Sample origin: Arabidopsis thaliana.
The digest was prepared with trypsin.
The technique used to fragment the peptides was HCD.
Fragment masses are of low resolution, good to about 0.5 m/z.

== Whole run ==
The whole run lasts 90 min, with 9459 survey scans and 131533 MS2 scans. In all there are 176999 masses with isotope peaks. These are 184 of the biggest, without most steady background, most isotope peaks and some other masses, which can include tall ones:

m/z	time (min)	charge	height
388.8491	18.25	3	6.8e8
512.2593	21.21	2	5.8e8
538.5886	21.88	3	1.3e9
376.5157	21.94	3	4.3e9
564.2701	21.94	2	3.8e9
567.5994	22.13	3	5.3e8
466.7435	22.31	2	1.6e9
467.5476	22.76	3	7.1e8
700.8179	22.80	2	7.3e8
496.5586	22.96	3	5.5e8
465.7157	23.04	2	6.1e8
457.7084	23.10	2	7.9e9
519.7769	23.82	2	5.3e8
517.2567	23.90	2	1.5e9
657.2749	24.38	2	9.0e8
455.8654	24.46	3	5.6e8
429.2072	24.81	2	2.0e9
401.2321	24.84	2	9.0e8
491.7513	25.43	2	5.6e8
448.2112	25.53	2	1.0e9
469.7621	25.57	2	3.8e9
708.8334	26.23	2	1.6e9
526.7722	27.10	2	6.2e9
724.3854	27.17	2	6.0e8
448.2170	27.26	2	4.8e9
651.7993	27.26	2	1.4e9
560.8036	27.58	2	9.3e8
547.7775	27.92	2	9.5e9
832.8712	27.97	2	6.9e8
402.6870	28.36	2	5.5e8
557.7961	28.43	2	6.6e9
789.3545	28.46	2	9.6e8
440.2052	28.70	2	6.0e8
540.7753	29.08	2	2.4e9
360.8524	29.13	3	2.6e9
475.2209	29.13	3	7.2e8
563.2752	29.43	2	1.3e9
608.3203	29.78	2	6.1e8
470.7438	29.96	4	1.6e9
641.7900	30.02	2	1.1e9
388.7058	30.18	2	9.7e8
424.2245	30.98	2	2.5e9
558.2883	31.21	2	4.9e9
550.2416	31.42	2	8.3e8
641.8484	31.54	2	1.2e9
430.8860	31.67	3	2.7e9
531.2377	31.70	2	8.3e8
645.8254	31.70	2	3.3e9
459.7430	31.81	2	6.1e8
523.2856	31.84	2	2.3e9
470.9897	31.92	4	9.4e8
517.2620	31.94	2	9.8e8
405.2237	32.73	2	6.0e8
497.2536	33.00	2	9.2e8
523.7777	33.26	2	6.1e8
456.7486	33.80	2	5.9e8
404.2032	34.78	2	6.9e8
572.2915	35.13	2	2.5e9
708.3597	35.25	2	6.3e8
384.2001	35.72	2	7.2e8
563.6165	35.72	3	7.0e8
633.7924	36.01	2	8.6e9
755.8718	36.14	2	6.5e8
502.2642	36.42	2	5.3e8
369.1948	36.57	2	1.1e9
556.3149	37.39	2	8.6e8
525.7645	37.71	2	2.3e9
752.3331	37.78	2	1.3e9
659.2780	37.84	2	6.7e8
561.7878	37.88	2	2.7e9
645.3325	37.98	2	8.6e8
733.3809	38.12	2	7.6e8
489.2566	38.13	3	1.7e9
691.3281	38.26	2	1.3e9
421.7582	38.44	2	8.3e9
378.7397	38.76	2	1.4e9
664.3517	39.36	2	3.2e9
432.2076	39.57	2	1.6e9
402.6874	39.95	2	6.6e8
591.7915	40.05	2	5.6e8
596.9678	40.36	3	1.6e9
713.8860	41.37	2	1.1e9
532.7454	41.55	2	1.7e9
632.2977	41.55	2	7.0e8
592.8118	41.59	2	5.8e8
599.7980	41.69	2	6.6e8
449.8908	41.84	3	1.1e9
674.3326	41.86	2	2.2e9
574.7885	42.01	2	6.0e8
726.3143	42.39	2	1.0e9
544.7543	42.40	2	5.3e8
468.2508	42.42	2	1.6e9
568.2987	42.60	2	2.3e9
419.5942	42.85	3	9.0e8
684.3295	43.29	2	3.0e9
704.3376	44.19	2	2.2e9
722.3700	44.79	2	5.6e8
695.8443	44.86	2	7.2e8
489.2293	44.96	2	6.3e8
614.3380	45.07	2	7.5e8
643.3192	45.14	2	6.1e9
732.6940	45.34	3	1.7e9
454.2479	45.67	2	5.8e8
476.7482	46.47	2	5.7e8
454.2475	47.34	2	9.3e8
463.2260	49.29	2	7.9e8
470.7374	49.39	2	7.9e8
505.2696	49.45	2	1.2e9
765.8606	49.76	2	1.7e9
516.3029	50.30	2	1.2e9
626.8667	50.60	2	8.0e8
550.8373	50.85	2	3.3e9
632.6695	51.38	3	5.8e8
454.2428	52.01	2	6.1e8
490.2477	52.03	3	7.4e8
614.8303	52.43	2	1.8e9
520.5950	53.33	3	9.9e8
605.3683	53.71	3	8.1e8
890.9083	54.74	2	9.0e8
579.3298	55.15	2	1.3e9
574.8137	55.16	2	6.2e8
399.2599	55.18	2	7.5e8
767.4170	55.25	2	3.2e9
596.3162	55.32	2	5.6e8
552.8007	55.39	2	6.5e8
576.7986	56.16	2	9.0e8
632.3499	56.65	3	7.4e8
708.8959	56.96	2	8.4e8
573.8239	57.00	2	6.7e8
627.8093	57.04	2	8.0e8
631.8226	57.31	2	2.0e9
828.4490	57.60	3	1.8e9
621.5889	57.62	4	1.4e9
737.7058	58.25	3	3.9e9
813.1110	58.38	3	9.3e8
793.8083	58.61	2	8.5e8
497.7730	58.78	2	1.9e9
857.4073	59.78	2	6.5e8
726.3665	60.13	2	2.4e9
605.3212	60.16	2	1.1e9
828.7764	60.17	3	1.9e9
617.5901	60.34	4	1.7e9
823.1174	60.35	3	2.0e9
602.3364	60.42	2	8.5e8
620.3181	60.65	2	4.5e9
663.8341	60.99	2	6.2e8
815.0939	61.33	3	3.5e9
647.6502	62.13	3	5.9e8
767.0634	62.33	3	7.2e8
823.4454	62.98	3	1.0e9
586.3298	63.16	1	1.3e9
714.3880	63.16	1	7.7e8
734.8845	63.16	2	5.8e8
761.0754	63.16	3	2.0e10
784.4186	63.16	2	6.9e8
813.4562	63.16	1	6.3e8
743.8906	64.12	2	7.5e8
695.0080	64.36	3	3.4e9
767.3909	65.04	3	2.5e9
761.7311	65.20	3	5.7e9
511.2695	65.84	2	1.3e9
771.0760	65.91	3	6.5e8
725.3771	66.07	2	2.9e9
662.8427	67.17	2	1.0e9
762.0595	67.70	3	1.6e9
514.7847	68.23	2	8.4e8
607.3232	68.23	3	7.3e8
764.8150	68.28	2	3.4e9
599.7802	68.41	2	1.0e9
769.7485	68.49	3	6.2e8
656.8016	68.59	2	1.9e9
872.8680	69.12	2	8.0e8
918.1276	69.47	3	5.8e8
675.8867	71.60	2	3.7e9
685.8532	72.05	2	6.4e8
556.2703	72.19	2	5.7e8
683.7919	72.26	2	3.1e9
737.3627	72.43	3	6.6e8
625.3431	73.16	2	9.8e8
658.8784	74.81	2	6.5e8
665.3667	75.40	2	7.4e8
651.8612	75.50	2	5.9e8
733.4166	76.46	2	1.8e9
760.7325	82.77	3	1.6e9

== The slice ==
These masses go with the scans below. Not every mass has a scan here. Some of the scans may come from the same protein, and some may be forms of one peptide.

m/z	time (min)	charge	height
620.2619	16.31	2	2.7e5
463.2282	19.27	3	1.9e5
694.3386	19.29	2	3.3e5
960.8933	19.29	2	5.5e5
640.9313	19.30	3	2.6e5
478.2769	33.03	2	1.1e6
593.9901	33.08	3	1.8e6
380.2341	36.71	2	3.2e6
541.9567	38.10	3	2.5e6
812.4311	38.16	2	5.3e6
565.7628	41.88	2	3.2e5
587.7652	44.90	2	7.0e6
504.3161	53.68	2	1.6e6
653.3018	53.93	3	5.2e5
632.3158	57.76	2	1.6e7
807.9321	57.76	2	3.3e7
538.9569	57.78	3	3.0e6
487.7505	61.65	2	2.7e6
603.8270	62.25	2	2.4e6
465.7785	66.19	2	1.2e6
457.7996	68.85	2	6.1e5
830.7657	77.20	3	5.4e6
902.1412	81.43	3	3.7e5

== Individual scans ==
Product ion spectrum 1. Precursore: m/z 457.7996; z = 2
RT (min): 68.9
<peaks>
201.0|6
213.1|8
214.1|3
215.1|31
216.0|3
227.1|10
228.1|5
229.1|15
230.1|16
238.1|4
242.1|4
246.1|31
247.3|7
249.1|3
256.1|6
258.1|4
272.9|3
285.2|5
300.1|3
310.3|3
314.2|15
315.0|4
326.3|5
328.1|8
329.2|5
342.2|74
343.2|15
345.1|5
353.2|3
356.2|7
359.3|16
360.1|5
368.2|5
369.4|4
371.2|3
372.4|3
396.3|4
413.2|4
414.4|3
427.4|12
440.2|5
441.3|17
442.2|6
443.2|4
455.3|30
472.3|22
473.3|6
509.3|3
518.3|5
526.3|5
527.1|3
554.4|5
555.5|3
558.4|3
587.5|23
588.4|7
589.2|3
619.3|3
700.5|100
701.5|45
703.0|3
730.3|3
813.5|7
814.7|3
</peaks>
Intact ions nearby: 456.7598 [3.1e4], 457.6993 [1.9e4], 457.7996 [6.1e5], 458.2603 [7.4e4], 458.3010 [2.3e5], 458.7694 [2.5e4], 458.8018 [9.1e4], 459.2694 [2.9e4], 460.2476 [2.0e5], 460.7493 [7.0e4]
Marked peaks: y2 +VK = 246.1, y3 +L = 359.3, y4 +I = 472.3, y5 +D = 587.5, y6 +L = 700.5, y7 +I = 813.5, b2 +TI = 215.1, b3 +L = 328.1, y2-NH3 = 229.1, y4-NH3 = 455.3, y3-NH3 or y6-H2O^2 = 342.2, y3 isotope = 360.1, y4 isotope = 473.3, y5 isotope = 588.4, y6 isotope = 701.5
Top hit: TILDILVK
Confidence: 99%
From: Eukaryotic translation initiation factor 3 subunit C (TIF3C1, O49160)

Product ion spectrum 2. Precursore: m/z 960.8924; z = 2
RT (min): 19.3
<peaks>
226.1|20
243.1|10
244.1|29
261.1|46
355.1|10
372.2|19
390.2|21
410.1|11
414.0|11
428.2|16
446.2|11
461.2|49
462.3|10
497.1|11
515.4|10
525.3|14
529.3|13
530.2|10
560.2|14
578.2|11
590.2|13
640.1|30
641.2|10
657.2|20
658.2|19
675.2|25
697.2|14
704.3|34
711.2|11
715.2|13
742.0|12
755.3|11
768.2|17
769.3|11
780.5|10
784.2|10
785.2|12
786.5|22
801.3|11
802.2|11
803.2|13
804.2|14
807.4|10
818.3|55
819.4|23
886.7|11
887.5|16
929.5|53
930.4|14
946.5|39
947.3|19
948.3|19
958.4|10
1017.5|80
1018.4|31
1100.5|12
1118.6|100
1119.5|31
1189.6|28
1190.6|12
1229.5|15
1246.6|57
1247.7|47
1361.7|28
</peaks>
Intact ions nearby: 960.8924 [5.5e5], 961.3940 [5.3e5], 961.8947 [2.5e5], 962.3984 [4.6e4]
Marked peaks: y2 +NK = 261.1, y3 +E = 390.2, y4 +A = 461.2, y5 +E = 590.2, y6 +N = 704.3, y7 +N = 818.3, y8 +Q = 946.5, y9 +A = 1017.5, y10 +T = 1118.6, y11 +A = 1189.6, y12 +G = 1246.6, y13 +D = 1361.7, b3 +GAD = 244.1, b5 +DS = 446.2, b6 +N = 560.2, b7 +D = 675.2, b9 +GA = 803.2, y2-H2O = 243.1, y3-H2O = 372.2, y10-H2O = 1100.5, y12-NH3 = 1229.5, b3-H2O = 226.1, b5-H2O = 428.2, b7-H2O = 657.2, b8-NH3 = 715.2, b9-H2O = 785.2, b11-NH3 = 958.4, y4 isotope = 462.3, y7 isotope = 819.4, y8 isotope = 947.3, y9 isotope = 1018.4, y10 isotope = 1119.5, y11 isotope = 1190.6, y12 isotope = 1247.7
Top hit: GADDSNDGATAQNNEAENK
Confidence: 99%
From: Pre-mRNA-processing protein 40A (PRP40A, B6EUA9)

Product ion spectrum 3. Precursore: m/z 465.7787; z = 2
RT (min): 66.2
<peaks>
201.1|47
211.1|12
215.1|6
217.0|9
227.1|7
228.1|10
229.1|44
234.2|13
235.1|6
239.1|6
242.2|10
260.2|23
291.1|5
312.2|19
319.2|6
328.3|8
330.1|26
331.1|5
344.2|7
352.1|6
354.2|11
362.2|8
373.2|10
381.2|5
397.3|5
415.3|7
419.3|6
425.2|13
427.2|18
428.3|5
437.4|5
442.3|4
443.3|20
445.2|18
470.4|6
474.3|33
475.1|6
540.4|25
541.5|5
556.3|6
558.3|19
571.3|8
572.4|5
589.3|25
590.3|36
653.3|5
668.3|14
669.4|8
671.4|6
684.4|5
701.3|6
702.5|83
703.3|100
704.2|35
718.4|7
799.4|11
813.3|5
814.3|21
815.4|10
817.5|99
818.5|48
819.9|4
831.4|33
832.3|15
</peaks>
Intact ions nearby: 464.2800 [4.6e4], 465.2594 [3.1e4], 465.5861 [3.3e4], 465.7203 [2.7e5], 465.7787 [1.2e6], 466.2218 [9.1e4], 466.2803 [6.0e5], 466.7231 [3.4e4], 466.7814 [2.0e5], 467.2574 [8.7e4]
Marked peaks: y2 +LK = 260.2, y3 +L = 373.2, y4 +T = 474.3, y5 +D = 589.3, y6 +L = 702.5, y7 +D = 817.5, b2 +LD = 229.1, b5 +LDT = 558.3, b6 +L = 671.4, y2-H2O = 242.2, y5-H2O = 571.3, y6-H2O = 684.4, y7-H2O = 799.4, b2-H2O = 211.1, b6-H2O = 653.3, a2 = 201.1, y4 isotope = 475.1, y7 isotope = 818.5
Top hit: LDLDTLLK
Confidence: 99%
From: Receptor protein kinase-like protein At4g34220 (At4g34220, Q94C77)

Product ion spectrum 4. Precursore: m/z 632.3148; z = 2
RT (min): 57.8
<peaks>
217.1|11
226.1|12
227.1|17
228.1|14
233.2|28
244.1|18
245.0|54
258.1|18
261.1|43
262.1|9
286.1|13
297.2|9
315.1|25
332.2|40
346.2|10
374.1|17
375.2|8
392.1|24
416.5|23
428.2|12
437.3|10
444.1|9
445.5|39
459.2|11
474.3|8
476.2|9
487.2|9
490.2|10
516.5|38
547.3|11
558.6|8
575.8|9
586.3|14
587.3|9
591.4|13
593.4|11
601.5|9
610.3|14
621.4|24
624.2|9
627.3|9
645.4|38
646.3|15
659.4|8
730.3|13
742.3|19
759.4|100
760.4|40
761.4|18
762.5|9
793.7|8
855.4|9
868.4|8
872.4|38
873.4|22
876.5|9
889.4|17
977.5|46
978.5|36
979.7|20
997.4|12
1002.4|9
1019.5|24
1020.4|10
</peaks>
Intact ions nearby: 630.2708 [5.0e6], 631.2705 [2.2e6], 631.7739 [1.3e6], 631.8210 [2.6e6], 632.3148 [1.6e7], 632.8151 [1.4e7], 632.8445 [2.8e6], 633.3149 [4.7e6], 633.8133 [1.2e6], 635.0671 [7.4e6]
Marked peaks: y2 +NK = 261.1, y3 +A = 332.2, y6 +EAL = 645.4, y7 +N = 759.4, y8 +L = 872.4, y9 +F = 1019.5, b2 +ED = 245.0, b3 +F = 392.1, y3-NH3 = 315.1, y6-H2O = 627.3, y8-NH3 = 855.4, b2-H2O = 227.1, b3-H2O = 374.1, b4-H2O = 487.2, b6-H2O = 730.3, a2 = 217.1, y6 isotope = 646.3, y7 isotope = 760.4, y8 isotope = 873.4, y9 isotope = 1020.4
Top hit: EDFLNEALANK
Confidence: 99%
From: Eukaryotic translation initiation factor 3 subunit C (TIF3C1, O49160)

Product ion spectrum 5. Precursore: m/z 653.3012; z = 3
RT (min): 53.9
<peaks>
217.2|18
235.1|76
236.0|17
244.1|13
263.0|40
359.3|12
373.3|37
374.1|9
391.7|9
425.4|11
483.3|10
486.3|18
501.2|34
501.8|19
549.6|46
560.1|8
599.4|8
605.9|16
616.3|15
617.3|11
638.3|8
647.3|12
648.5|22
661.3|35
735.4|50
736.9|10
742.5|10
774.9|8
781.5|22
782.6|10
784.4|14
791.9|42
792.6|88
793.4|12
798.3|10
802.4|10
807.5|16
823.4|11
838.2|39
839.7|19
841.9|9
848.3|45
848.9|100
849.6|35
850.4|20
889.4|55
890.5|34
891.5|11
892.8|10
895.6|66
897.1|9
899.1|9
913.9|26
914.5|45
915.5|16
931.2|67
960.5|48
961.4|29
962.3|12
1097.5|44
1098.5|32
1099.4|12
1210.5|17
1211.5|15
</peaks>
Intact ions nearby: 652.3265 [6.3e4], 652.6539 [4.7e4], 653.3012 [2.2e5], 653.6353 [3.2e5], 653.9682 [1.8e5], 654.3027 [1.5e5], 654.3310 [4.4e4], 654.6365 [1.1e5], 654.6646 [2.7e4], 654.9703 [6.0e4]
Marked peaks: y3 +PTR = 373.3, y4 +Q = 501.2, y5 +D = 616.3, y6 +W = 802.4, y7 +S = 889.4, y8 +A = 960.5, y9 +H = 1097.5, y9^2 = 549.6, y10 +L = 1210.5, y10^2 = 605.9, y13^2 +NEE = 791.9, y14^2 +I = 848.3, y15^2 +M = 913.9, b2 +MM = 263.0, b14^2 = 841.9, y4-H2O = 483.3, a2 = 235.1, y6-H2O or b13-H2O^2 = 784.4, precursor-H2O^3 = 647.3, y7 isotope = 890.5, y8 isotope = 961.4, y9 isotope = 1098.5, y10 isotope = 1211.5
Top hit: MMINEELHASWDQPTR
Confidence: 99%
From: Eukaryotic translation initiation factor 3 subunit C (TIF3C1, O49160)

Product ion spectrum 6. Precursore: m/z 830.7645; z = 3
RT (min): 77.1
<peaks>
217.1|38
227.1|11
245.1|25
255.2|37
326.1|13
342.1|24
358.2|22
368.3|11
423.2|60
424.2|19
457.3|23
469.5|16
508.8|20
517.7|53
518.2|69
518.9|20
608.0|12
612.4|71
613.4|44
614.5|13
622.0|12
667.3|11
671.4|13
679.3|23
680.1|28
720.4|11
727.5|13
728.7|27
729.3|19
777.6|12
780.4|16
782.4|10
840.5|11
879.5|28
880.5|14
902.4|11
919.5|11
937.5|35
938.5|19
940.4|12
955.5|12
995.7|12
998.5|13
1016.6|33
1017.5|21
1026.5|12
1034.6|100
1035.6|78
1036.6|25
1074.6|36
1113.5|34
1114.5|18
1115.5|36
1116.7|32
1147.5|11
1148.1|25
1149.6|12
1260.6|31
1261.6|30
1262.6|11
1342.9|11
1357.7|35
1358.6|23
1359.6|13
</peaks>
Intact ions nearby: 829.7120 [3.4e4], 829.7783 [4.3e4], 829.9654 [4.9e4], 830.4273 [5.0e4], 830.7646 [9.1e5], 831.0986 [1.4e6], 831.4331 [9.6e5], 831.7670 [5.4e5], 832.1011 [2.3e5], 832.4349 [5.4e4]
Marked peaks: y2 +VH = 255.2, y3 +L = 368.3, y5 +PF = 612.4, y6 +D = 727.5, y7 +L = 840.5, y8 +P = 937.5, y8^2 = 469.5, y9 +P = 1034.6, y10 +D = 1149.6, y20^2 = 1147.5, b8 = 902.4, b10 +VN = 1115.5, b12^2 +PE = 671.4, b13^2 +D = 729.3, b14^2 +P = 777.6, b17^2 +PLD = 940.4, y8-H2O = 919.5, y9-H2O = 1016.6, y12-H2O^2 = 679.3, b3-H2O = 326.1, y8 isotope = 938.5, y9-H2O isotope = 1017.5, y9 isotope = 1035.6, b10 isotope = 1116.7
Top hit: VPFSAFRPVNPEDPPLDPFLVH
Confidence: 98%
From: Protein HIGH CHLOROPHYLL FLUORESCENCE PHENOTYPE 173, chloroplastic (HCF173, Q8W4D6)

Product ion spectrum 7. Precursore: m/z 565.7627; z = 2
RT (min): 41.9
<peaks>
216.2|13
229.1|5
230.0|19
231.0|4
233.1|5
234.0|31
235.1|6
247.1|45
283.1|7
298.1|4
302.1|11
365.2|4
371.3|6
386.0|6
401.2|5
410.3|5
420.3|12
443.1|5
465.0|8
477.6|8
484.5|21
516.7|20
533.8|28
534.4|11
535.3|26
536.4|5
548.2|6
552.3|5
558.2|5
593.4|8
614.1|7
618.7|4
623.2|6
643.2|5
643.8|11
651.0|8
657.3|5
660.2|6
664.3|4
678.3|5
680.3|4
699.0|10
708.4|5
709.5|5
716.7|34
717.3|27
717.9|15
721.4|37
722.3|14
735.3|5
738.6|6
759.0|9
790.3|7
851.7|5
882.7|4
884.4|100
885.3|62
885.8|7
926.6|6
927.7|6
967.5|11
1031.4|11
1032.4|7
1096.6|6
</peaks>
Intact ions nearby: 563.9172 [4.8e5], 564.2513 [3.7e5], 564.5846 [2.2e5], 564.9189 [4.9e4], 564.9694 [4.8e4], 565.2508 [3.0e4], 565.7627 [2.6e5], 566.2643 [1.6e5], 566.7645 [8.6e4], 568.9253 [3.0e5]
Marked peaks: y2 +SK = 234.0, y4 +SV = 420.3, y5 +D = 535.3, y6 +W = 721.4, y7 +Y = 884.4, y8 +M[Oxidation] = 1031.4, y8^2 = 516.7, b2 +VM[Oxidation] = 247.1, b3 +Y = 410.3, y2-H2O = 216.2, b2-H2O = 229.1, y5 isotope = 536.4, y6 isotope = 722.3, y7 isotope = 885.3, y8 isotope = 1032.4
Top hit: VM[Oxidation]YWDSVSK
Confidence: 99%
From: Protein-lysine N-methyltransferase AT9943_LOCUS4789 (AT9943_LOCUS4789, A0A7G2E4J1)

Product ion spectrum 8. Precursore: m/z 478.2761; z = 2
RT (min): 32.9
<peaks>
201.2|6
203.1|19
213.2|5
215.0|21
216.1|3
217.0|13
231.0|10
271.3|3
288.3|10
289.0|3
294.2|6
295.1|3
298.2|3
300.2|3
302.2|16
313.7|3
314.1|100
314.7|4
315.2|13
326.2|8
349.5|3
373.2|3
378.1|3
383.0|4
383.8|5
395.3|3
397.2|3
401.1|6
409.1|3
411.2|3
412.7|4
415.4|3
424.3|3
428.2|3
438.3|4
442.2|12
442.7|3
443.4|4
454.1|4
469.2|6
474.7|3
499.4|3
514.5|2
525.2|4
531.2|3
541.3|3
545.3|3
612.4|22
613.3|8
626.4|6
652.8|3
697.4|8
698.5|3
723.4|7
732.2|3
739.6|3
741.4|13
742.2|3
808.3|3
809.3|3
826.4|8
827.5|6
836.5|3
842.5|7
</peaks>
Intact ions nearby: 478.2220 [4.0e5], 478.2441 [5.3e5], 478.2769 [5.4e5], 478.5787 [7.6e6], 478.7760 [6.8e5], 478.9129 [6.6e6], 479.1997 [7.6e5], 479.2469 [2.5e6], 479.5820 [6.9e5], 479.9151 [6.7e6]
Marked peaks: y2 +PT = 217.0, y3 +P = 314.1, y4 +K = 442.2, y5 +V = 541.3, y6 +A = 612.4, y7 +E = 741.4, y8 +T = 842.5, b2 +IT = 215.0, b8 = 836.5, y4-H2O = 424.3, y7-H2O = 723.4, b3-H2O = 326.2, b4-H2O = 397.2, y6 isotope = 613.3, y7 isotope = 742.2
Top hit: ITEAVKPPT
Confidence: 99%
From: Eukaryotic translation initiation factor 3 subunit C (TIF3C1, O49160)

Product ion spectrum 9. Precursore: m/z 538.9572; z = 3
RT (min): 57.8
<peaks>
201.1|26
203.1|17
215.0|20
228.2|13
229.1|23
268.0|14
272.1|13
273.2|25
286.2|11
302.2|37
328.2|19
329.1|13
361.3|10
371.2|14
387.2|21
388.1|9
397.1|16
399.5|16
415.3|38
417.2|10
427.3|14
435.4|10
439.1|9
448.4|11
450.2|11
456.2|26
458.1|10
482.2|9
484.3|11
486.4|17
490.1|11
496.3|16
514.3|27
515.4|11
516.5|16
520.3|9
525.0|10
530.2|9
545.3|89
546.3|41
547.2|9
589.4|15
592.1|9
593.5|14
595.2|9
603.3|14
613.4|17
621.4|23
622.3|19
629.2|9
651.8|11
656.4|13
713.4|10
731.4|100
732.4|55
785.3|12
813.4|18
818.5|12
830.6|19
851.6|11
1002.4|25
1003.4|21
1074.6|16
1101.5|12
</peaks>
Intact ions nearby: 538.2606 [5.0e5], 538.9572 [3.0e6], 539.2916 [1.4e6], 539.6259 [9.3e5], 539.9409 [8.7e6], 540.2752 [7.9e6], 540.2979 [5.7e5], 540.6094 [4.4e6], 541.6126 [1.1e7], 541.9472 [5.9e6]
Marked peaks: y3 +TLK = 361.3, y4 +S = 448.4, y5 +P = 545.3, y5^2 = 273.2, y7 +GE = 731.4, y8 +V = 830.6, y11 +VGD = 1101.5, b3 +SVD = 302.2, b4 +I = 415.3, b5 +V = 514.3, b6 +V = 613.4, b8 +GD = 785.3, y6-H2O = 656.4, y7-H2O = 713.4, b5-H2O = 496.3, a4 = 387.2, a5 = 486.4, b5 isotope = 515.4, y5 isotope = 546.3, y7 isotope = 732.4
Top hit: SVDIVVGDVGEPSTLK
Confidence: 99%
From: Protein HIGH CHLOROPHYLL FLUORESCENCE PHENOTYPE 173, chloroplastic (HCF173, Q8W4D6)

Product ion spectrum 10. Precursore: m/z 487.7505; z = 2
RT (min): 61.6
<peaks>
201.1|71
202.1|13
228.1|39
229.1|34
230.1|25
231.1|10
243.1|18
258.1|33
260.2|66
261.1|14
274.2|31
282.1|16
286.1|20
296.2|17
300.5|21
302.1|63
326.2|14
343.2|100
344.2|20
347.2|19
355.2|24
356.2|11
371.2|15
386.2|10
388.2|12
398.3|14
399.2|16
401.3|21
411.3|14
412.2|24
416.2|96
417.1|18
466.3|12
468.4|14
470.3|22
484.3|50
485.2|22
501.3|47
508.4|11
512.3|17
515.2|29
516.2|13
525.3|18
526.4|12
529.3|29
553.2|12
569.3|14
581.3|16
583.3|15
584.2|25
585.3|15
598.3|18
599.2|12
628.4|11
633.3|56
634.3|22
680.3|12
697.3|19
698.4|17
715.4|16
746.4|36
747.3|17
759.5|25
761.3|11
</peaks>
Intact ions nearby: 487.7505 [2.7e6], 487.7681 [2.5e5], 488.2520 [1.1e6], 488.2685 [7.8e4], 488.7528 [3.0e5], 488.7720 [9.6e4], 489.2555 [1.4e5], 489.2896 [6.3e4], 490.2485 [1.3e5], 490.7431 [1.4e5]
Marked peaks: y2 +LQ = 260.2, y3 +S = 347.2, b2 +IN = 228.1, b3 +D = 343.2, b4 +W = 529.3, b5 +V = 628.4, b6 +S = 715.4, b3-NH3 = 326.2, b6-H2O = 697.3
Top hit: INDWVSLQ
Confidence: 95%
From: Eukaryotic translation initiation factor 3 subunit C (TIF3C1, O49160)

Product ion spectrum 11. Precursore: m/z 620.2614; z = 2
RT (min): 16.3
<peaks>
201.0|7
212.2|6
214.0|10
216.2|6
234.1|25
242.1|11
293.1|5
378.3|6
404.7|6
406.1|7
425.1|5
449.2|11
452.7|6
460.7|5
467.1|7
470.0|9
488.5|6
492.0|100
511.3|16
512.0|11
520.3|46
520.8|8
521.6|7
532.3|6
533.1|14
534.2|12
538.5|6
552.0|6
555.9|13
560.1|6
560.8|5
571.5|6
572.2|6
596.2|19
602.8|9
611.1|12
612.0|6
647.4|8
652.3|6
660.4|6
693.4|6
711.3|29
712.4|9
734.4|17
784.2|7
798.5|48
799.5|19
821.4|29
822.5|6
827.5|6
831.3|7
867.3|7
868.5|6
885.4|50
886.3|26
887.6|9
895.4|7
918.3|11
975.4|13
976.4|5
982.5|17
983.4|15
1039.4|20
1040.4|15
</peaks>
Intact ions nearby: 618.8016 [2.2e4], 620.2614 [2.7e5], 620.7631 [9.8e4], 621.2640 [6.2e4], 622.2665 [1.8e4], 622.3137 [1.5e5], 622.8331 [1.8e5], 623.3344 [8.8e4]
Marked peaks: y2 +SK = 234.1, y4 +SQ = 449.2, y5 +M[Oxidation] = 596.2, y6 +D = 711.3, y7 +S = 798.5, y8 +S = 885.4, y9 +P = 982.5, y9^2 = 492.0, y10 +G = 1039.4, y10^2 = 520.3, y11^2 +A = 555.9, b2 +EA = 201.0, y6-H2O = 693.4, y8-H2O = 867.3, b6-H2O or y10-H2O^2 = 511.3, precursor-H2O^2 = 611.1, y6 isotope = 712.4, y7 isotope = 799.5, y8 isotope = 886.3, y10 isotope = 1040.4
Top hit: EAGPSSDM[Oxidation]SQSK
Confidence: 99%
From: Protein HIGH CHLOROPHYLL FLUORESCENCE PHENOTYPE 173, chloroplastic (HCF173, Q8W4D6)

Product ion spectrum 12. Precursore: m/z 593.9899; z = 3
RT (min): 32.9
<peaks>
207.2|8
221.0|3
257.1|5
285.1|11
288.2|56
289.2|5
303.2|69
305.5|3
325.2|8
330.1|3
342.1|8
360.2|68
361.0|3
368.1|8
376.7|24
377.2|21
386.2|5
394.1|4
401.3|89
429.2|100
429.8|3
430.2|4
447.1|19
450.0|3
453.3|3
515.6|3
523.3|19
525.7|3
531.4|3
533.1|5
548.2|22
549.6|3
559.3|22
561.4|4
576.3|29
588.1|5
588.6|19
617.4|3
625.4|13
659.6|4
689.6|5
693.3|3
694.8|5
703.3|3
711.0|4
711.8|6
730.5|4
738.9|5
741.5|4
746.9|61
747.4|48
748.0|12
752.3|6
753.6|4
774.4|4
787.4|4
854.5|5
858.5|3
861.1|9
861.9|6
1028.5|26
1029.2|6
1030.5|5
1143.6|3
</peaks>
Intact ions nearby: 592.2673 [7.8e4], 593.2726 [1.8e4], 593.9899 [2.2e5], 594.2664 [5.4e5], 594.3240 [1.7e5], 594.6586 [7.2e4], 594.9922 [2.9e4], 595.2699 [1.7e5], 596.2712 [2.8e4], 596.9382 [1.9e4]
Marked peaks: y2 +LR = 288.2, y4 +QD = 531.4, y6 +AQ = 730.5, y7 +G = 787.4, y8 +A = 858.5, y8^2 = 429.8, y10 +GL = 1028.5, y11 +D = 1143.6, b2 +RQ = 285.1, b6 = 752.3, b6^2 = 376.7, b10^2 = 525.7, b11^2 +A = 561.4, b12^2 +Q = 625.4, b13^2 +Q = 689.6, b14^2 +D = 746.9, a2 = 257.1
Top hit: RQRPVDGLAGAQQDLR
Confidence: 99%
From: Protein HIGH CHLOROPHYLL FLUORESCENCE PHENOTYPE 173, chloroplastic (HCF173, Q8W4D6)

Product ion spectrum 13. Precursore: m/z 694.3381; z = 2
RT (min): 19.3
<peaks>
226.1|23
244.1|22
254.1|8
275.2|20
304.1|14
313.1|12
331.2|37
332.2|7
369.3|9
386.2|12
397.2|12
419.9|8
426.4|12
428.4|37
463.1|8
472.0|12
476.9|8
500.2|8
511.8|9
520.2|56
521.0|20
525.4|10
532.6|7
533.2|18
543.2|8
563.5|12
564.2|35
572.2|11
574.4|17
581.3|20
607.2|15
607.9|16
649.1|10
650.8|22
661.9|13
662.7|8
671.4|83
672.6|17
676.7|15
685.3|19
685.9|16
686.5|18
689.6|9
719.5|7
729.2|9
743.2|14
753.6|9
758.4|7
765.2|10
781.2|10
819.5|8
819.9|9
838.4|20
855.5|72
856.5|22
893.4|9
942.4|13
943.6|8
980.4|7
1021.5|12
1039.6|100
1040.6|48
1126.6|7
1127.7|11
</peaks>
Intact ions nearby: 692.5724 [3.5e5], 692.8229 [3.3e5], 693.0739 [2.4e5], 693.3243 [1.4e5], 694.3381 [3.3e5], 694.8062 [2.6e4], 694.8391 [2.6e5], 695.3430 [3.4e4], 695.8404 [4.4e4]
Marked peaks: y2 +KK = 275.2, y5 +PSD = 574.4, y6 +P = 671.4, y7 +S = 758.4, y8 +P = 855.5, y8^2 = 428.4, y9 +S = 942.4, y9^2 = 472.0, y10 +P = 1039.6, y10^2 = 520.2, y11 +S = 1126.6, y11^2 = 564.2, y13^2 +SS = 650.8, b6 = 533.2, y8-NH3 = 838.4, y10-H2O = 1021.5, b3-H2O = 244.1, b4-H2O = 331.2, b10-H2O = 893.4, b11-H2O = 980.4, precursor-H2O^2 = 685.3, y6 isotope = 672.6, y8 isotope = 856.5, y9 isotope = 943.6, y10 isotope = 1040.6
Top hit: SSSSPSPSPPSDKK
Confidence: 99%
From: Protein HIGH CHLOROPHYLL FLUORESCENCE PHENOTYPE 173, chloroplastic (HCF173, Q8W4D6)

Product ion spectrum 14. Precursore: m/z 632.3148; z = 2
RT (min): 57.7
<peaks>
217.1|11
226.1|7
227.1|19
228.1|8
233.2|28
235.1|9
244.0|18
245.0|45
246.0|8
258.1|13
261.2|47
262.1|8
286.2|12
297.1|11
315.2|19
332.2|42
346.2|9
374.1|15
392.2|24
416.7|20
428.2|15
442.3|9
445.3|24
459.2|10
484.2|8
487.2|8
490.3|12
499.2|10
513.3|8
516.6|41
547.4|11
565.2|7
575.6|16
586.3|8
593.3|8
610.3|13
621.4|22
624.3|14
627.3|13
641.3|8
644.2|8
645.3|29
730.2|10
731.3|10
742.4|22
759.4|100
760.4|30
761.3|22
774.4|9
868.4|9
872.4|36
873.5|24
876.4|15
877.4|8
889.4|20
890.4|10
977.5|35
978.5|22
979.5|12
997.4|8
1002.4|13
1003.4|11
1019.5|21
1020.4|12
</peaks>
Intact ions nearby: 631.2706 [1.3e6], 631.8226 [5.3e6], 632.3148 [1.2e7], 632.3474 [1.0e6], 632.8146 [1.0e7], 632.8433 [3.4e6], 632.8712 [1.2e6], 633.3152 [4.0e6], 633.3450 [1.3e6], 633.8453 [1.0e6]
The same precursor as scan 4 and at about the same time. Recurring here: that scan's b2, b3, y2, y3, y6, y7, y8 and y9.
Marked peaks: y2 +NK = 261.2, y3 +A = 332.2, y4 +L = 445.3, y6 +EA = 645.3, y7 +N = 759.4, y8 +L = 872.4, y9 +F = 1019.5, b2 +ED = 245.0, b3 +F = 392.2, y3-NH3 = 315.2, y6-H2O = 627.3, y7-NH3 = 742.4, b2-H2O = 227.1, b3-H2O = 374.1, b4-H2O = 487.2, b6-H2O = 730.2, a2 = 217.1, y7 isotope = 760.4, y8 isotope = 873.5, y9 isotope = 1020.4
Top hit: EDFLNEALANK
Confidence: 99%
From: Eukaryotic translation initiation factor 3 subunit C (TIF3C1, O49160)

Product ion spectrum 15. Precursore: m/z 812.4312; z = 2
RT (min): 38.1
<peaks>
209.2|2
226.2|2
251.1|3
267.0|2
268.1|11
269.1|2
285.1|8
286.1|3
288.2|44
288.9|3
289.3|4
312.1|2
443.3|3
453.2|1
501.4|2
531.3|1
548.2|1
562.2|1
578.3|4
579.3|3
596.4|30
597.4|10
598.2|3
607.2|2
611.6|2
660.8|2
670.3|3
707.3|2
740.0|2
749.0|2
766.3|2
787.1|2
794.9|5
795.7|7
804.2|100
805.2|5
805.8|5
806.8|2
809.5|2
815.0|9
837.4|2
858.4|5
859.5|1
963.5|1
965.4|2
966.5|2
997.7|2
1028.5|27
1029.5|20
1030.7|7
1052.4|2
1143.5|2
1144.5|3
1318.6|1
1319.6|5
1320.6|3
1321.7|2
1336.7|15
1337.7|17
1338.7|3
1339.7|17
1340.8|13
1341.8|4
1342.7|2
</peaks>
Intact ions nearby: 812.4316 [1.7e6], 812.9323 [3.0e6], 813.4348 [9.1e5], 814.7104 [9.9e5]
Against scan 12, the neutral mass is about 156.10 Da lighter. The peaks in common include that scan's y2, y4, y8, y10 and y11. Shifted by that mass: that scan's b6 to 596.4 (b5 here).
Marked peaks: y2 +LR = 288.2, y4 +QD = 531.3, y8 = 858.4, y10 +GL = 1028.5, y11 +D = 1143.5, y13 +PV = 1339.7, y13^2 = 670.3, b2 +QR = 285.1, b5 +PVD = 596.4, b8 +GLA = 837.4, b13 = 1336.7, b2-H2O = 267.0, b2-NH3 = 268.1, b5-H2O = 578.3, b13-H2O = 1318.6, b13-NH3 = 1319.6, b5 isotope = 597.4, y8 isotope = 859.5, y10 isotope = 1029.5, b13-NH3 isotope = 1320.6, y13 isotope = 1340.8
Top hit: QRPVDGLAGAQQDLR
Confidence: 99%
From: Protein HIGH CHLOROPHYLL FLUORESCENCE PHENOTYPE 173, chloroplastic (HCF173, Q8W4D6)

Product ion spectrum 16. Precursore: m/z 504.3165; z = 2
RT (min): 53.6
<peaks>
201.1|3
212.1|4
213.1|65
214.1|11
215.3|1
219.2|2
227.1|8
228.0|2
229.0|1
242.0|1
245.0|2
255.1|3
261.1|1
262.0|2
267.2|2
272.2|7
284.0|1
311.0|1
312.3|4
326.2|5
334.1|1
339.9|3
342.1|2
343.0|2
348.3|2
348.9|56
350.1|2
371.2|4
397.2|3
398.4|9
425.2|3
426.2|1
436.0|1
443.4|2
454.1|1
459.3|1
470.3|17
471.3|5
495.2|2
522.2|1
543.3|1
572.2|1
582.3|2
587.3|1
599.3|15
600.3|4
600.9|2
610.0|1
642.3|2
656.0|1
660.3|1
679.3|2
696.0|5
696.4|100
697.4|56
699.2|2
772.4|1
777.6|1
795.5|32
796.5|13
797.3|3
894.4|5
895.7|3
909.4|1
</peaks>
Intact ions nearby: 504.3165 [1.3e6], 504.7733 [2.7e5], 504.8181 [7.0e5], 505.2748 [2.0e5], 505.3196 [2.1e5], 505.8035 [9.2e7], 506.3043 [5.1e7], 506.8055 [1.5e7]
Marked peaks: y2 +PR = 272.2, y3 +V = 371.2, y4 +V = 470.3, y5 +E = 599.3, y6 +P = 696.4, y6^2 = 348.9, y7 +V = 795.5, y7^2 = 398.4, y8 +V = 894.4, b2 +IV = 213.1, b3 +V = 312.3, y2-NH3 = 255.1, y6-NH3 = 679.3, precursor-H2O^2 = 495.2, y4 isotope = 471.3, y5 isotope = 600.3, y6 isotope = 697.4, y7 isotope = 796.5
Top hit: IVVPEVVPR
Confidence: 99%
From: Eukaryotic translation initiation factor 3 subunit C (TIF3C1, O49160)

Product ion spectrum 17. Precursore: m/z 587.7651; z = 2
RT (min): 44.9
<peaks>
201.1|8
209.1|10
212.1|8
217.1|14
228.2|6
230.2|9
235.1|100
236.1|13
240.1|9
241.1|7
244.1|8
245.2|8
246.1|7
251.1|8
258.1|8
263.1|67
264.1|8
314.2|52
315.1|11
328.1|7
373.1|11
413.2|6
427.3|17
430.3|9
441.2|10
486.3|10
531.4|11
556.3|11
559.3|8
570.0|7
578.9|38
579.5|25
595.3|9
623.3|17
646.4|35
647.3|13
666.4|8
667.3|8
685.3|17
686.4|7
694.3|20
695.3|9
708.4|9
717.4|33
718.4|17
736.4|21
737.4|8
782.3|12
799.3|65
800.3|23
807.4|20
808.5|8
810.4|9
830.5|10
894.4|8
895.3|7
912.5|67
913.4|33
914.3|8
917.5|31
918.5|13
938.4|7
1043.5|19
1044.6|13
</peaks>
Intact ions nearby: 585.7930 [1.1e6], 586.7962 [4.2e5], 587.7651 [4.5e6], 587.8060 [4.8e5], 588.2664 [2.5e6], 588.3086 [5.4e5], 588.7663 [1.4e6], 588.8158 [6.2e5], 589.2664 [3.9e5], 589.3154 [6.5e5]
Relative to scan 5, this peptide measures about 783.37 Da lighter. Shared peaks include that scan's b2. Shifted by that mass: that scan's y9 to 314.2 (y3 here), y10 to 427.3 (y4 here).
Marked peaks: y3 +HAS = 314.2, y4 +L = 427.3, y5 +E = 556.3, y6 +E = 685.3, y7 +N = 799.3, y8 +I = 912.5, y9 +M = 1043.5, b2 +MM = 263.1, y6-H2O = 667.3, y8-H2O = 894.4, a2 = 235.1, precursor-H2O^2 = 578.9, y6 isotope = 686.4, y7 isotope = 800.3, y8 isotope = 913.4, y9 isotope = 1044.6
Top hit: MMINEELHAS
Confidence: 99%
From: Eukaryotic translation initiation factor 3 subunit C (TIF3C1, O49160)

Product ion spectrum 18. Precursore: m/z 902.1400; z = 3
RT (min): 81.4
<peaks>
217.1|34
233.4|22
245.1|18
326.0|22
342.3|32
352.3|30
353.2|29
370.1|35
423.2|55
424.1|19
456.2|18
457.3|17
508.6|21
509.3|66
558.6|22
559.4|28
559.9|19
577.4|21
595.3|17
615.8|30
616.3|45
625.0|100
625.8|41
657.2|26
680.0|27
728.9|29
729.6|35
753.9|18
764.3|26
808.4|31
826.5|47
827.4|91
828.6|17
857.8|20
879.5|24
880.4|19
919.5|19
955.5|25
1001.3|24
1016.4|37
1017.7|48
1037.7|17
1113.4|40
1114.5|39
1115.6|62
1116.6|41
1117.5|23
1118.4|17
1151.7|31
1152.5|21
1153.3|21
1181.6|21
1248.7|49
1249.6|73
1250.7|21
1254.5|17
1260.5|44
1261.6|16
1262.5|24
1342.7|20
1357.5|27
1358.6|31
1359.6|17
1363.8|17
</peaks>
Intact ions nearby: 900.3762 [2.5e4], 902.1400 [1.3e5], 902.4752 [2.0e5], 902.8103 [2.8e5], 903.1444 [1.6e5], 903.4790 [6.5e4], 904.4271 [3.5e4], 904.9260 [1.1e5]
Compared with scan 6, the neutral mass is about 214.13 Da heavier. The peaks in common include that scan's b10 and b13^2. Shifted by that mass, divided by the ion's charge: scan 6's y5 to 826.5 (y7 here), y8 to 1151.7 (y10 here), y9 to 1248.7 (y11 here), y10 to 1363.8 (y12 here), y20^2 to 1254.5 (y22^2 here).
Marked peaks: y3 +HTL = 370.1, y7 = 826.5, y10 +PLD = 1151.7, y11 +P = 1248.7, y11^2 = 625.0, y12 +D = 1363.8, y21^2 = 1181.6, y22^2 +F = 1254.5, b10 = 1115.6, b10^2 = 558.6, b13^2 +PED = 728.9, b10 isotope = 1116.6, y10 isotope = 1152.5
Top hit: VPFSAFRPVNPEDPPLDPFLVHTL
Confidence: 98%
From: Protein HIGH CHLOROPHYLL FLUORESCENCE PHENOTYPE 173, chloroplastic (HCF173, Q8W4D6)

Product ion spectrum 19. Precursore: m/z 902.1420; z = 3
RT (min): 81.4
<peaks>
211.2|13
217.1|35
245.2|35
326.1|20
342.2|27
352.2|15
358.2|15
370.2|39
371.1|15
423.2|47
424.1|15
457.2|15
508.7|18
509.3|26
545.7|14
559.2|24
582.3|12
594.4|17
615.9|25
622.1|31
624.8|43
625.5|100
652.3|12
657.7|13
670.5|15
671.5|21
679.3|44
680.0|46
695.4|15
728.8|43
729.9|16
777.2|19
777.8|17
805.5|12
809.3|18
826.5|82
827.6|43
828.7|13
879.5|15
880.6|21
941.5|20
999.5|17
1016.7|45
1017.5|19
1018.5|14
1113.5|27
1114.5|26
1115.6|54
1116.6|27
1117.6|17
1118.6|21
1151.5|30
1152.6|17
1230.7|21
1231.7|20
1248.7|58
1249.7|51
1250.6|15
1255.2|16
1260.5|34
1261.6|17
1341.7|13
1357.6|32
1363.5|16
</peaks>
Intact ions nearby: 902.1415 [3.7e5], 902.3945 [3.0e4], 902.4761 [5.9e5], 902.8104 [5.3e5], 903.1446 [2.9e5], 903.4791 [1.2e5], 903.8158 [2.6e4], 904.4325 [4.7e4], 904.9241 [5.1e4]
Same precursor as scan 18 and at about the same time. The peaks in common include scan 18's b10, b13^2, y3, y7, y10, y11 and y11^2.
Marked peaks: y3 +HTL = 370.2, y5 +LV = 582.3, y7 +PF = 826.5, y8 +D = 941.5, y10 +PL = 1151.5, y11 +P = 1248.7, y11^2 = 624.8, b7 = 805.5, b10 +PVN = 1115.6, b12 +PE = 1341.7, b12^2 = 671.5, b13^2 +D = 728.8, b14^2 +P = 777.2, b20^2 = 1118.6, y11-H2O = 1230.7, b3-H2O = 326.1, y7 isotope = 827.6, b10 isotope = 1116.6, y10 isotope = 1152.6, y11-H2O isotope = 1231.7, y11 isotope = 1249.7
Top hit: VPFSAFRPVNPEDPPLDPFLVHTL
Confidence: 90%
From: Protein HIGH CHLOROPHYLL FLUORESCENCE PHENOTYPE 173, chloroplastic (HCF173, Q8W4D6)

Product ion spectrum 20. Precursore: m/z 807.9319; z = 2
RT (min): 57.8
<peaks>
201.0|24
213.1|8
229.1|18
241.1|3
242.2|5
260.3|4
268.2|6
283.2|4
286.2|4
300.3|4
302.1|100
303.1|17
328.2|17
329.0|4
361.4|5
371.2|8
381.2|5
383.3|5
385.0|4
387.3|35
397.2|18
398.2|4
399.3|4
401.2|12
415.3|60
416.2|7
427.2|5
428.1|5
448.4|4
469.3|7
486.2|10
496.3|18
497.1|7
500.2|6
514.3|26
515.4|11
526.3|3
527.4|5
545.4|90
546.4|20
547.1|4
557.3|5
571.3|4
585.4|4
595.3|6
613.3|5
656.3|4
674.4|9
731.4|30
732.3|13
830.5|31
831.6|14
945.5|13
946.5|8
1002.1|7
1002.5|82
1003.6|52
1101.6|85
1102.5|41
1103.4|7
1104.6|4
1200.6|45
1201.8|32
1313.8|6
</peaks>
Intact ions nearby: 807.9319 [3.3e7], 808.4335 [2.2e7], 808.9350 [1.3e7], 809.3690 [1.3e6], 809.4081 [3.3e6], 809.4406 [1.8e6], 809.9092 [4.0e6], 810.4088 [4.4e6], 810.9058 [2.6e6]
Same neutral mass as scan 9, at another charge and at about the same time. The peaks in common include that scan's b5, b6, y3, y4, y5, y7, y8 and y11.
Marked peaks: y2 +LK = 260.3, y3 +T = 361.4, y4 +S = 448.4, y5 +P = 545.4, y6 +E = 674.4, y7 +G = 731.4, y8 +V = 830.5, y9 +D = 945.5, y10 +G = 1002.5, y11 +V = 1101.6, y12 +V = 1200.6, y13 +I = 1313.8, b3 +SVD = 302.1, b4 +I = 415.3, b5 +V = 514.3, b6 +V = 613.3, y2-H2O = 242.2, y5-H2O = 527.4, y6-H2O = 656.3, b4-H2O = 397.2, b5-H2O = 496.3, b6-H2O = 595.3, a4 = 387.3, a5 = 486.2, a6 = 585.4, b4 isotope = 416.2, b5-H2O isotope = 497.1, b5 isotope = 515.4, y5 isotope = 546.4, y7 isotope = 732.3, y8 isotope = 831.6, y9 isotope = 946.5, y10 isotope = 1003.6, y11 isotope = 1102.5
Top hit: SVDIVVGDVGEPSTLK
Confidence: 99%
From: Protein HIGH CHLOROPHYLL FLUORESCENCE PHENOTYPE 173, chloroplastic (HCF173, Q8W4D6)

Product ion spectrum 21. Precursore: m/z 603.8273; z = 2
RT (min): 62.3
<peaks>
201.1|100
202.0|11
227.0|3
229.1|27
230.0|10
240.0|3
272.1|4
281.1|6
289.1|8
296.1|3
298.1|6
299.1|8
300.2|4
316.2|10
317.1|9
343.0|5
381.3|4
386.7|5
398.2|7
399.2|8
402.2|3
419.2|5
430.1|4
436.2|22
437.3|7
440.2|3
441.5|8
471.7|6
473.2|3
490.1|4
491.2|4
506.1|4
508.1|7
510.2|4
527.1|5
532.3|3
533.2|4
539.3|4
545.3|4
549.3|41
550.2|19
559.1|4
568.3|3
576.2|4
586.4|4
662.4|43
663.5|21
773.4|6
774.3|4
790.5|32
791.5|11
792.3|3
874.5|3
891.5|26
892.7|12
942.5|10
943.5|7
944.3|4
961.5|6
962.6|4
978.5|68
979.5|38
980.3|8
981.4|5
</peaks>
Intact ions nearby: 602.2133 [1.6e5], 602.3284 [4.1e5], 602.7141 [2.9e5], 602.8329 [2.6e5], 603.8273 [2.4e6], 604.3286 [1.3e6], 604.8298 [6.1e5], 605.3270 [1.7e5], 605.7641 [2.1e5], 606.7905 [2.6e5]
Marked peaks: y2 +NR = 289.1, y3 +F = 436.2, y4 +L = 549.3, y5 +I = 662.4, y6 +Q = 790.5, y7 +T = 891.5, y8 +S = 978.5, b2 +DI = 229.1, b3 +S = 316.2, b5 +TQ = 545.3, y2-NH3 = 272.1, y3-NH3 = 419.2, y4-NH3 = 532.3, y7-NH3 = 874.5, y8-NH3 = 961.5, b3-H2O = 298.1, b4-H2O = 399.2, b5-H2O = 527.1, a2 = 201.1, y3 isotope = 437.3, y4 isotope = 550.2, y5 isotope = 663.5, y6 isotope = 791.5, y7 isotope = 892.7, y8-NH3 isotope = 962.6, y8 isotope = 979.5
Top hit: DISTQILFNR
Confidence: 99%
From: Eukaryotic translation initiation factor 3 subunit C (TIF3C1, O49160)

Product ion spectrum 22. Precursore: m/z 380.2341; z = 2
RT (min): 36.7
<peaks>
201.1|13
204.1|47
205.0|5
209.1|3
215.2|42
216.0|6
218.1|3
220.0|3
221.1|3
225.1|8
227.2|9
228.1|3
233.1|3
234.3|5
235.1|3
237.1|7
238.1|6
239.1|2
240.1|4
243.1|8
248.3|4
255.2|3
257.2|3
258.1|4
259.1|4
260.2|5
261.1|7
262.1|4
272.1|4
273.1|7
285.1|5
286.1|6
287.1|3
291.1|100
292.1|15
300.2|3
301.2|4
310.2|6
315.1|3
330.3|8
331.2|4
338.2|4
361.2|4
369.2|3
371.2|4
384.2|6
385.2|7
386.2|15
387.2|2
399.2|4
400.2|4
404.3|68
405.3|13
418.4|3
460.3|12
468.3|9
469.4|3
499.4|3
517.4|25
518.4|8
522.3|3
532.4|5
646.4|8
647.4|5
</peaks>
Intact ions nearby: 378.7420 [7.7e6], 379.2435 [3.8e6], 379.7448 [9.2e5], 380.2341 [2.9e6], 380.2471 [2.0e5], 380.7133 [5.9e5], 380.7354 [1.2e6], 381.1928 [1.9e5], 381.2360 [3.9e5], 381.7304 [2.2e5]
Marked peaks: y2 +GK = 204.1, y3 +S = 291.1, y4 +L = 404.3, y5 +I = 517.4, b2 +EL = 243.1, y3-H2O = 273.1, y4-H2O = 386.2, b2-H2O = 225.1, b3-H2O = 338.2, a2 = 215.2, y4 isotope = 405.3, y5 isotope = 518.4
Top hit: ELILSGK
Confidence: 95%
From: Rhodanese-like domain-containing protein 10 (STR10, Q9SR92) (or a close relative)

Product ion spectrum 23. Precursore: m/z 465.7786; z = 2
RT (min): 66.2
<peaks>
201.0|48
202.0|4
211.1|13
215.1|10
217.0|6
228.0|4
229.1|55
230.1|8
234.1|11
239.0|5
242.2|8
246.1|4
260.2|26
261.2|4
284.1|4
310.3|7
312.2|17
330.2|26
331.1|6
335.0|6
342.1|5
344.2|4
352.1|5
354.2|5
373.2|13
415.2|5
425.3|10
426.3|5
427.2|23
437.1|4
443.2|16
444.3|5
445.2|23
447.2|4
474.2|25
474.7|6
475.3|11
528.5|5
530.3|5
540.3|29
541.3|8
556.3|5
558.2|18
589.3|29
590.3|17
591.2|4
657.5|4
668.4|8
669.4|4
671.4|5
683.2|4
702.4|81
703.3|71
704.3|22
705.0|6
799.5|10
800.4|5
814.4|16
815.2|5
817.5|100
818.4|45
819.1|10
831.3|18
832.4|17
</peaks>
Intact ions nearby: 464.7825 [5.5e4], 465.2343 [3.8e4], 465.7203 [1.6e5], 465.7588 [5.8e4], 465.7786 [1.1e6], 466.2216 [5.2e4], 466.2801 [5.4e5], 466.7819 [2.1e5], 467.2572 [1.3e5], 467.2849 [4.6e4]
Same precursor as scan 3 and at about the same time. Shared peaks include that scan's b5, b6, y2, y3, y4, y5, y6 and y7.
Marked peaks: y2 +LK = 260.2, y3 +L = 373.2, y4 +T = 474.2, y5 +D = 589.3, y6 +L = 702.4, y7 +D = 817.5, b2 +LD = 229.1, b3 +L = 342.1, b5 +DT = 558.2, b6 +L = 671.4, y2-H2O = 242.2, y7-H2O = 799.5, b2-H2O = 211.1, b5-H2O = 540.3, a2 = 201.0, a5 = 530.3, b5-H2O isotope = 541.3, y7 isotope = 818.4
Top hit: LDLDTLLK
Confidence: 99%
From: Receptor protein kinase-like protein At4g34220 (At4g34220, Q94C77)

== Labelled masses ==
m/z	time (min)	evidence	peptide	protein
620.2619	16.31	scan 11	EAGPSSDM[Oxidation]SQSK	HCF173
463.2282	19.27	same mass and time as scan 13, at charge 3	SSSSPSPSPPSDKK	HCF173
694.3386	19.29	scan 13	SSSSPSPSPPSDKK	HCF173
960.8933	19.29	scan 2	GADDSNDGATAQNNEAENK	PRP40A
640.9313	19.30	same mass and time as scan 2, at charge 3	GADDSNDGATAQNNEAENK	PRP40A
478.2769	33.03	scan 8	ITEAVKPPT	TIF3C1
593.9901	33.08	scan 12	RQRPVDGLAGAQQDLR	HCF173
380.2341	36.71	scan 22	ELILSGK	STR10 (or a close relative)
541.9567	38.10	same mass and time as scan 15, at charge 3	QRPVDGLAGAQQDLR	HCF173
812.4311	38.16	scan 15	QRPVDGLAGAQQDLR	HCF173
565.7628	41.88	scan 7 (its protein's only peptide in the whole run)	VM[Oxidation]YWDSVSK	Protein-lysine N-methyltransferase AT9943_LOCUS4789 (A0A7G2E4J1) (rests on one peptide)
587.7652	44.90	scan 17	MMINEELHAS	TIF3C1
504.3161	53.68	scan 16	IVVPEVVPR	TIF3C1
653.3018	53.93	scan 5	MMINEELHASWDQPTR	TIF3C1
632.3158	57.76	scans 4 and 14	EDFLNEALANK	TIF3C1
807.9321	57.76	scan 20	SVDIVVGDVGEPSTLK	HCF173
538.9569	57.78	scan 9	SVDIVVGDVGEPSTLK	HCF173
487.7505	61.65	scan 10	INDWVSLQ	TIF3C1
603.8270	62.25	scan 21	DISTQILFNR	TIF3C1
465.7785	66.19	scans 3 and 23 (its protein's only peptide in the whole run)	LDLDTLLK	At4g34220 (rests on one peptide)
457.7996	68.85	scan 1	TILDILVK	TIF3C1
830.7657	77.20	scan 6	VPFSAFRPVNPEDPPLDPFLVH	HCF173
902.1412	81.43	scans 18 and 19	VPFSAFRPVNPEDPPLDPFLVHTL	HCF173

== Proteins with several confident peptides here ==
- Scans 1, 4, 5, 8, 10, 14, 16, 17 and 21: 8 peptides of Eukaryotic translation initiation factor 3 subunit C (TIF3C1, O49160). These scans cover residues 76-83, 99-107, 117-127, 316-323, 460-468, 533-542 and 752-767 of its 900 residues.
- Scans 6, 9, 11, 12, 13, 15, 18, 19 and 20: 7 peptides of Protein HIGH CHLOROPHYLL FLUORESCENCE PHENOTYPE 173, chloroplastic (HCF173, Q8W4D6). These scans cover residues 48-61, 207-222, 375-386, 403-426 and 434-449 of its 598 residues.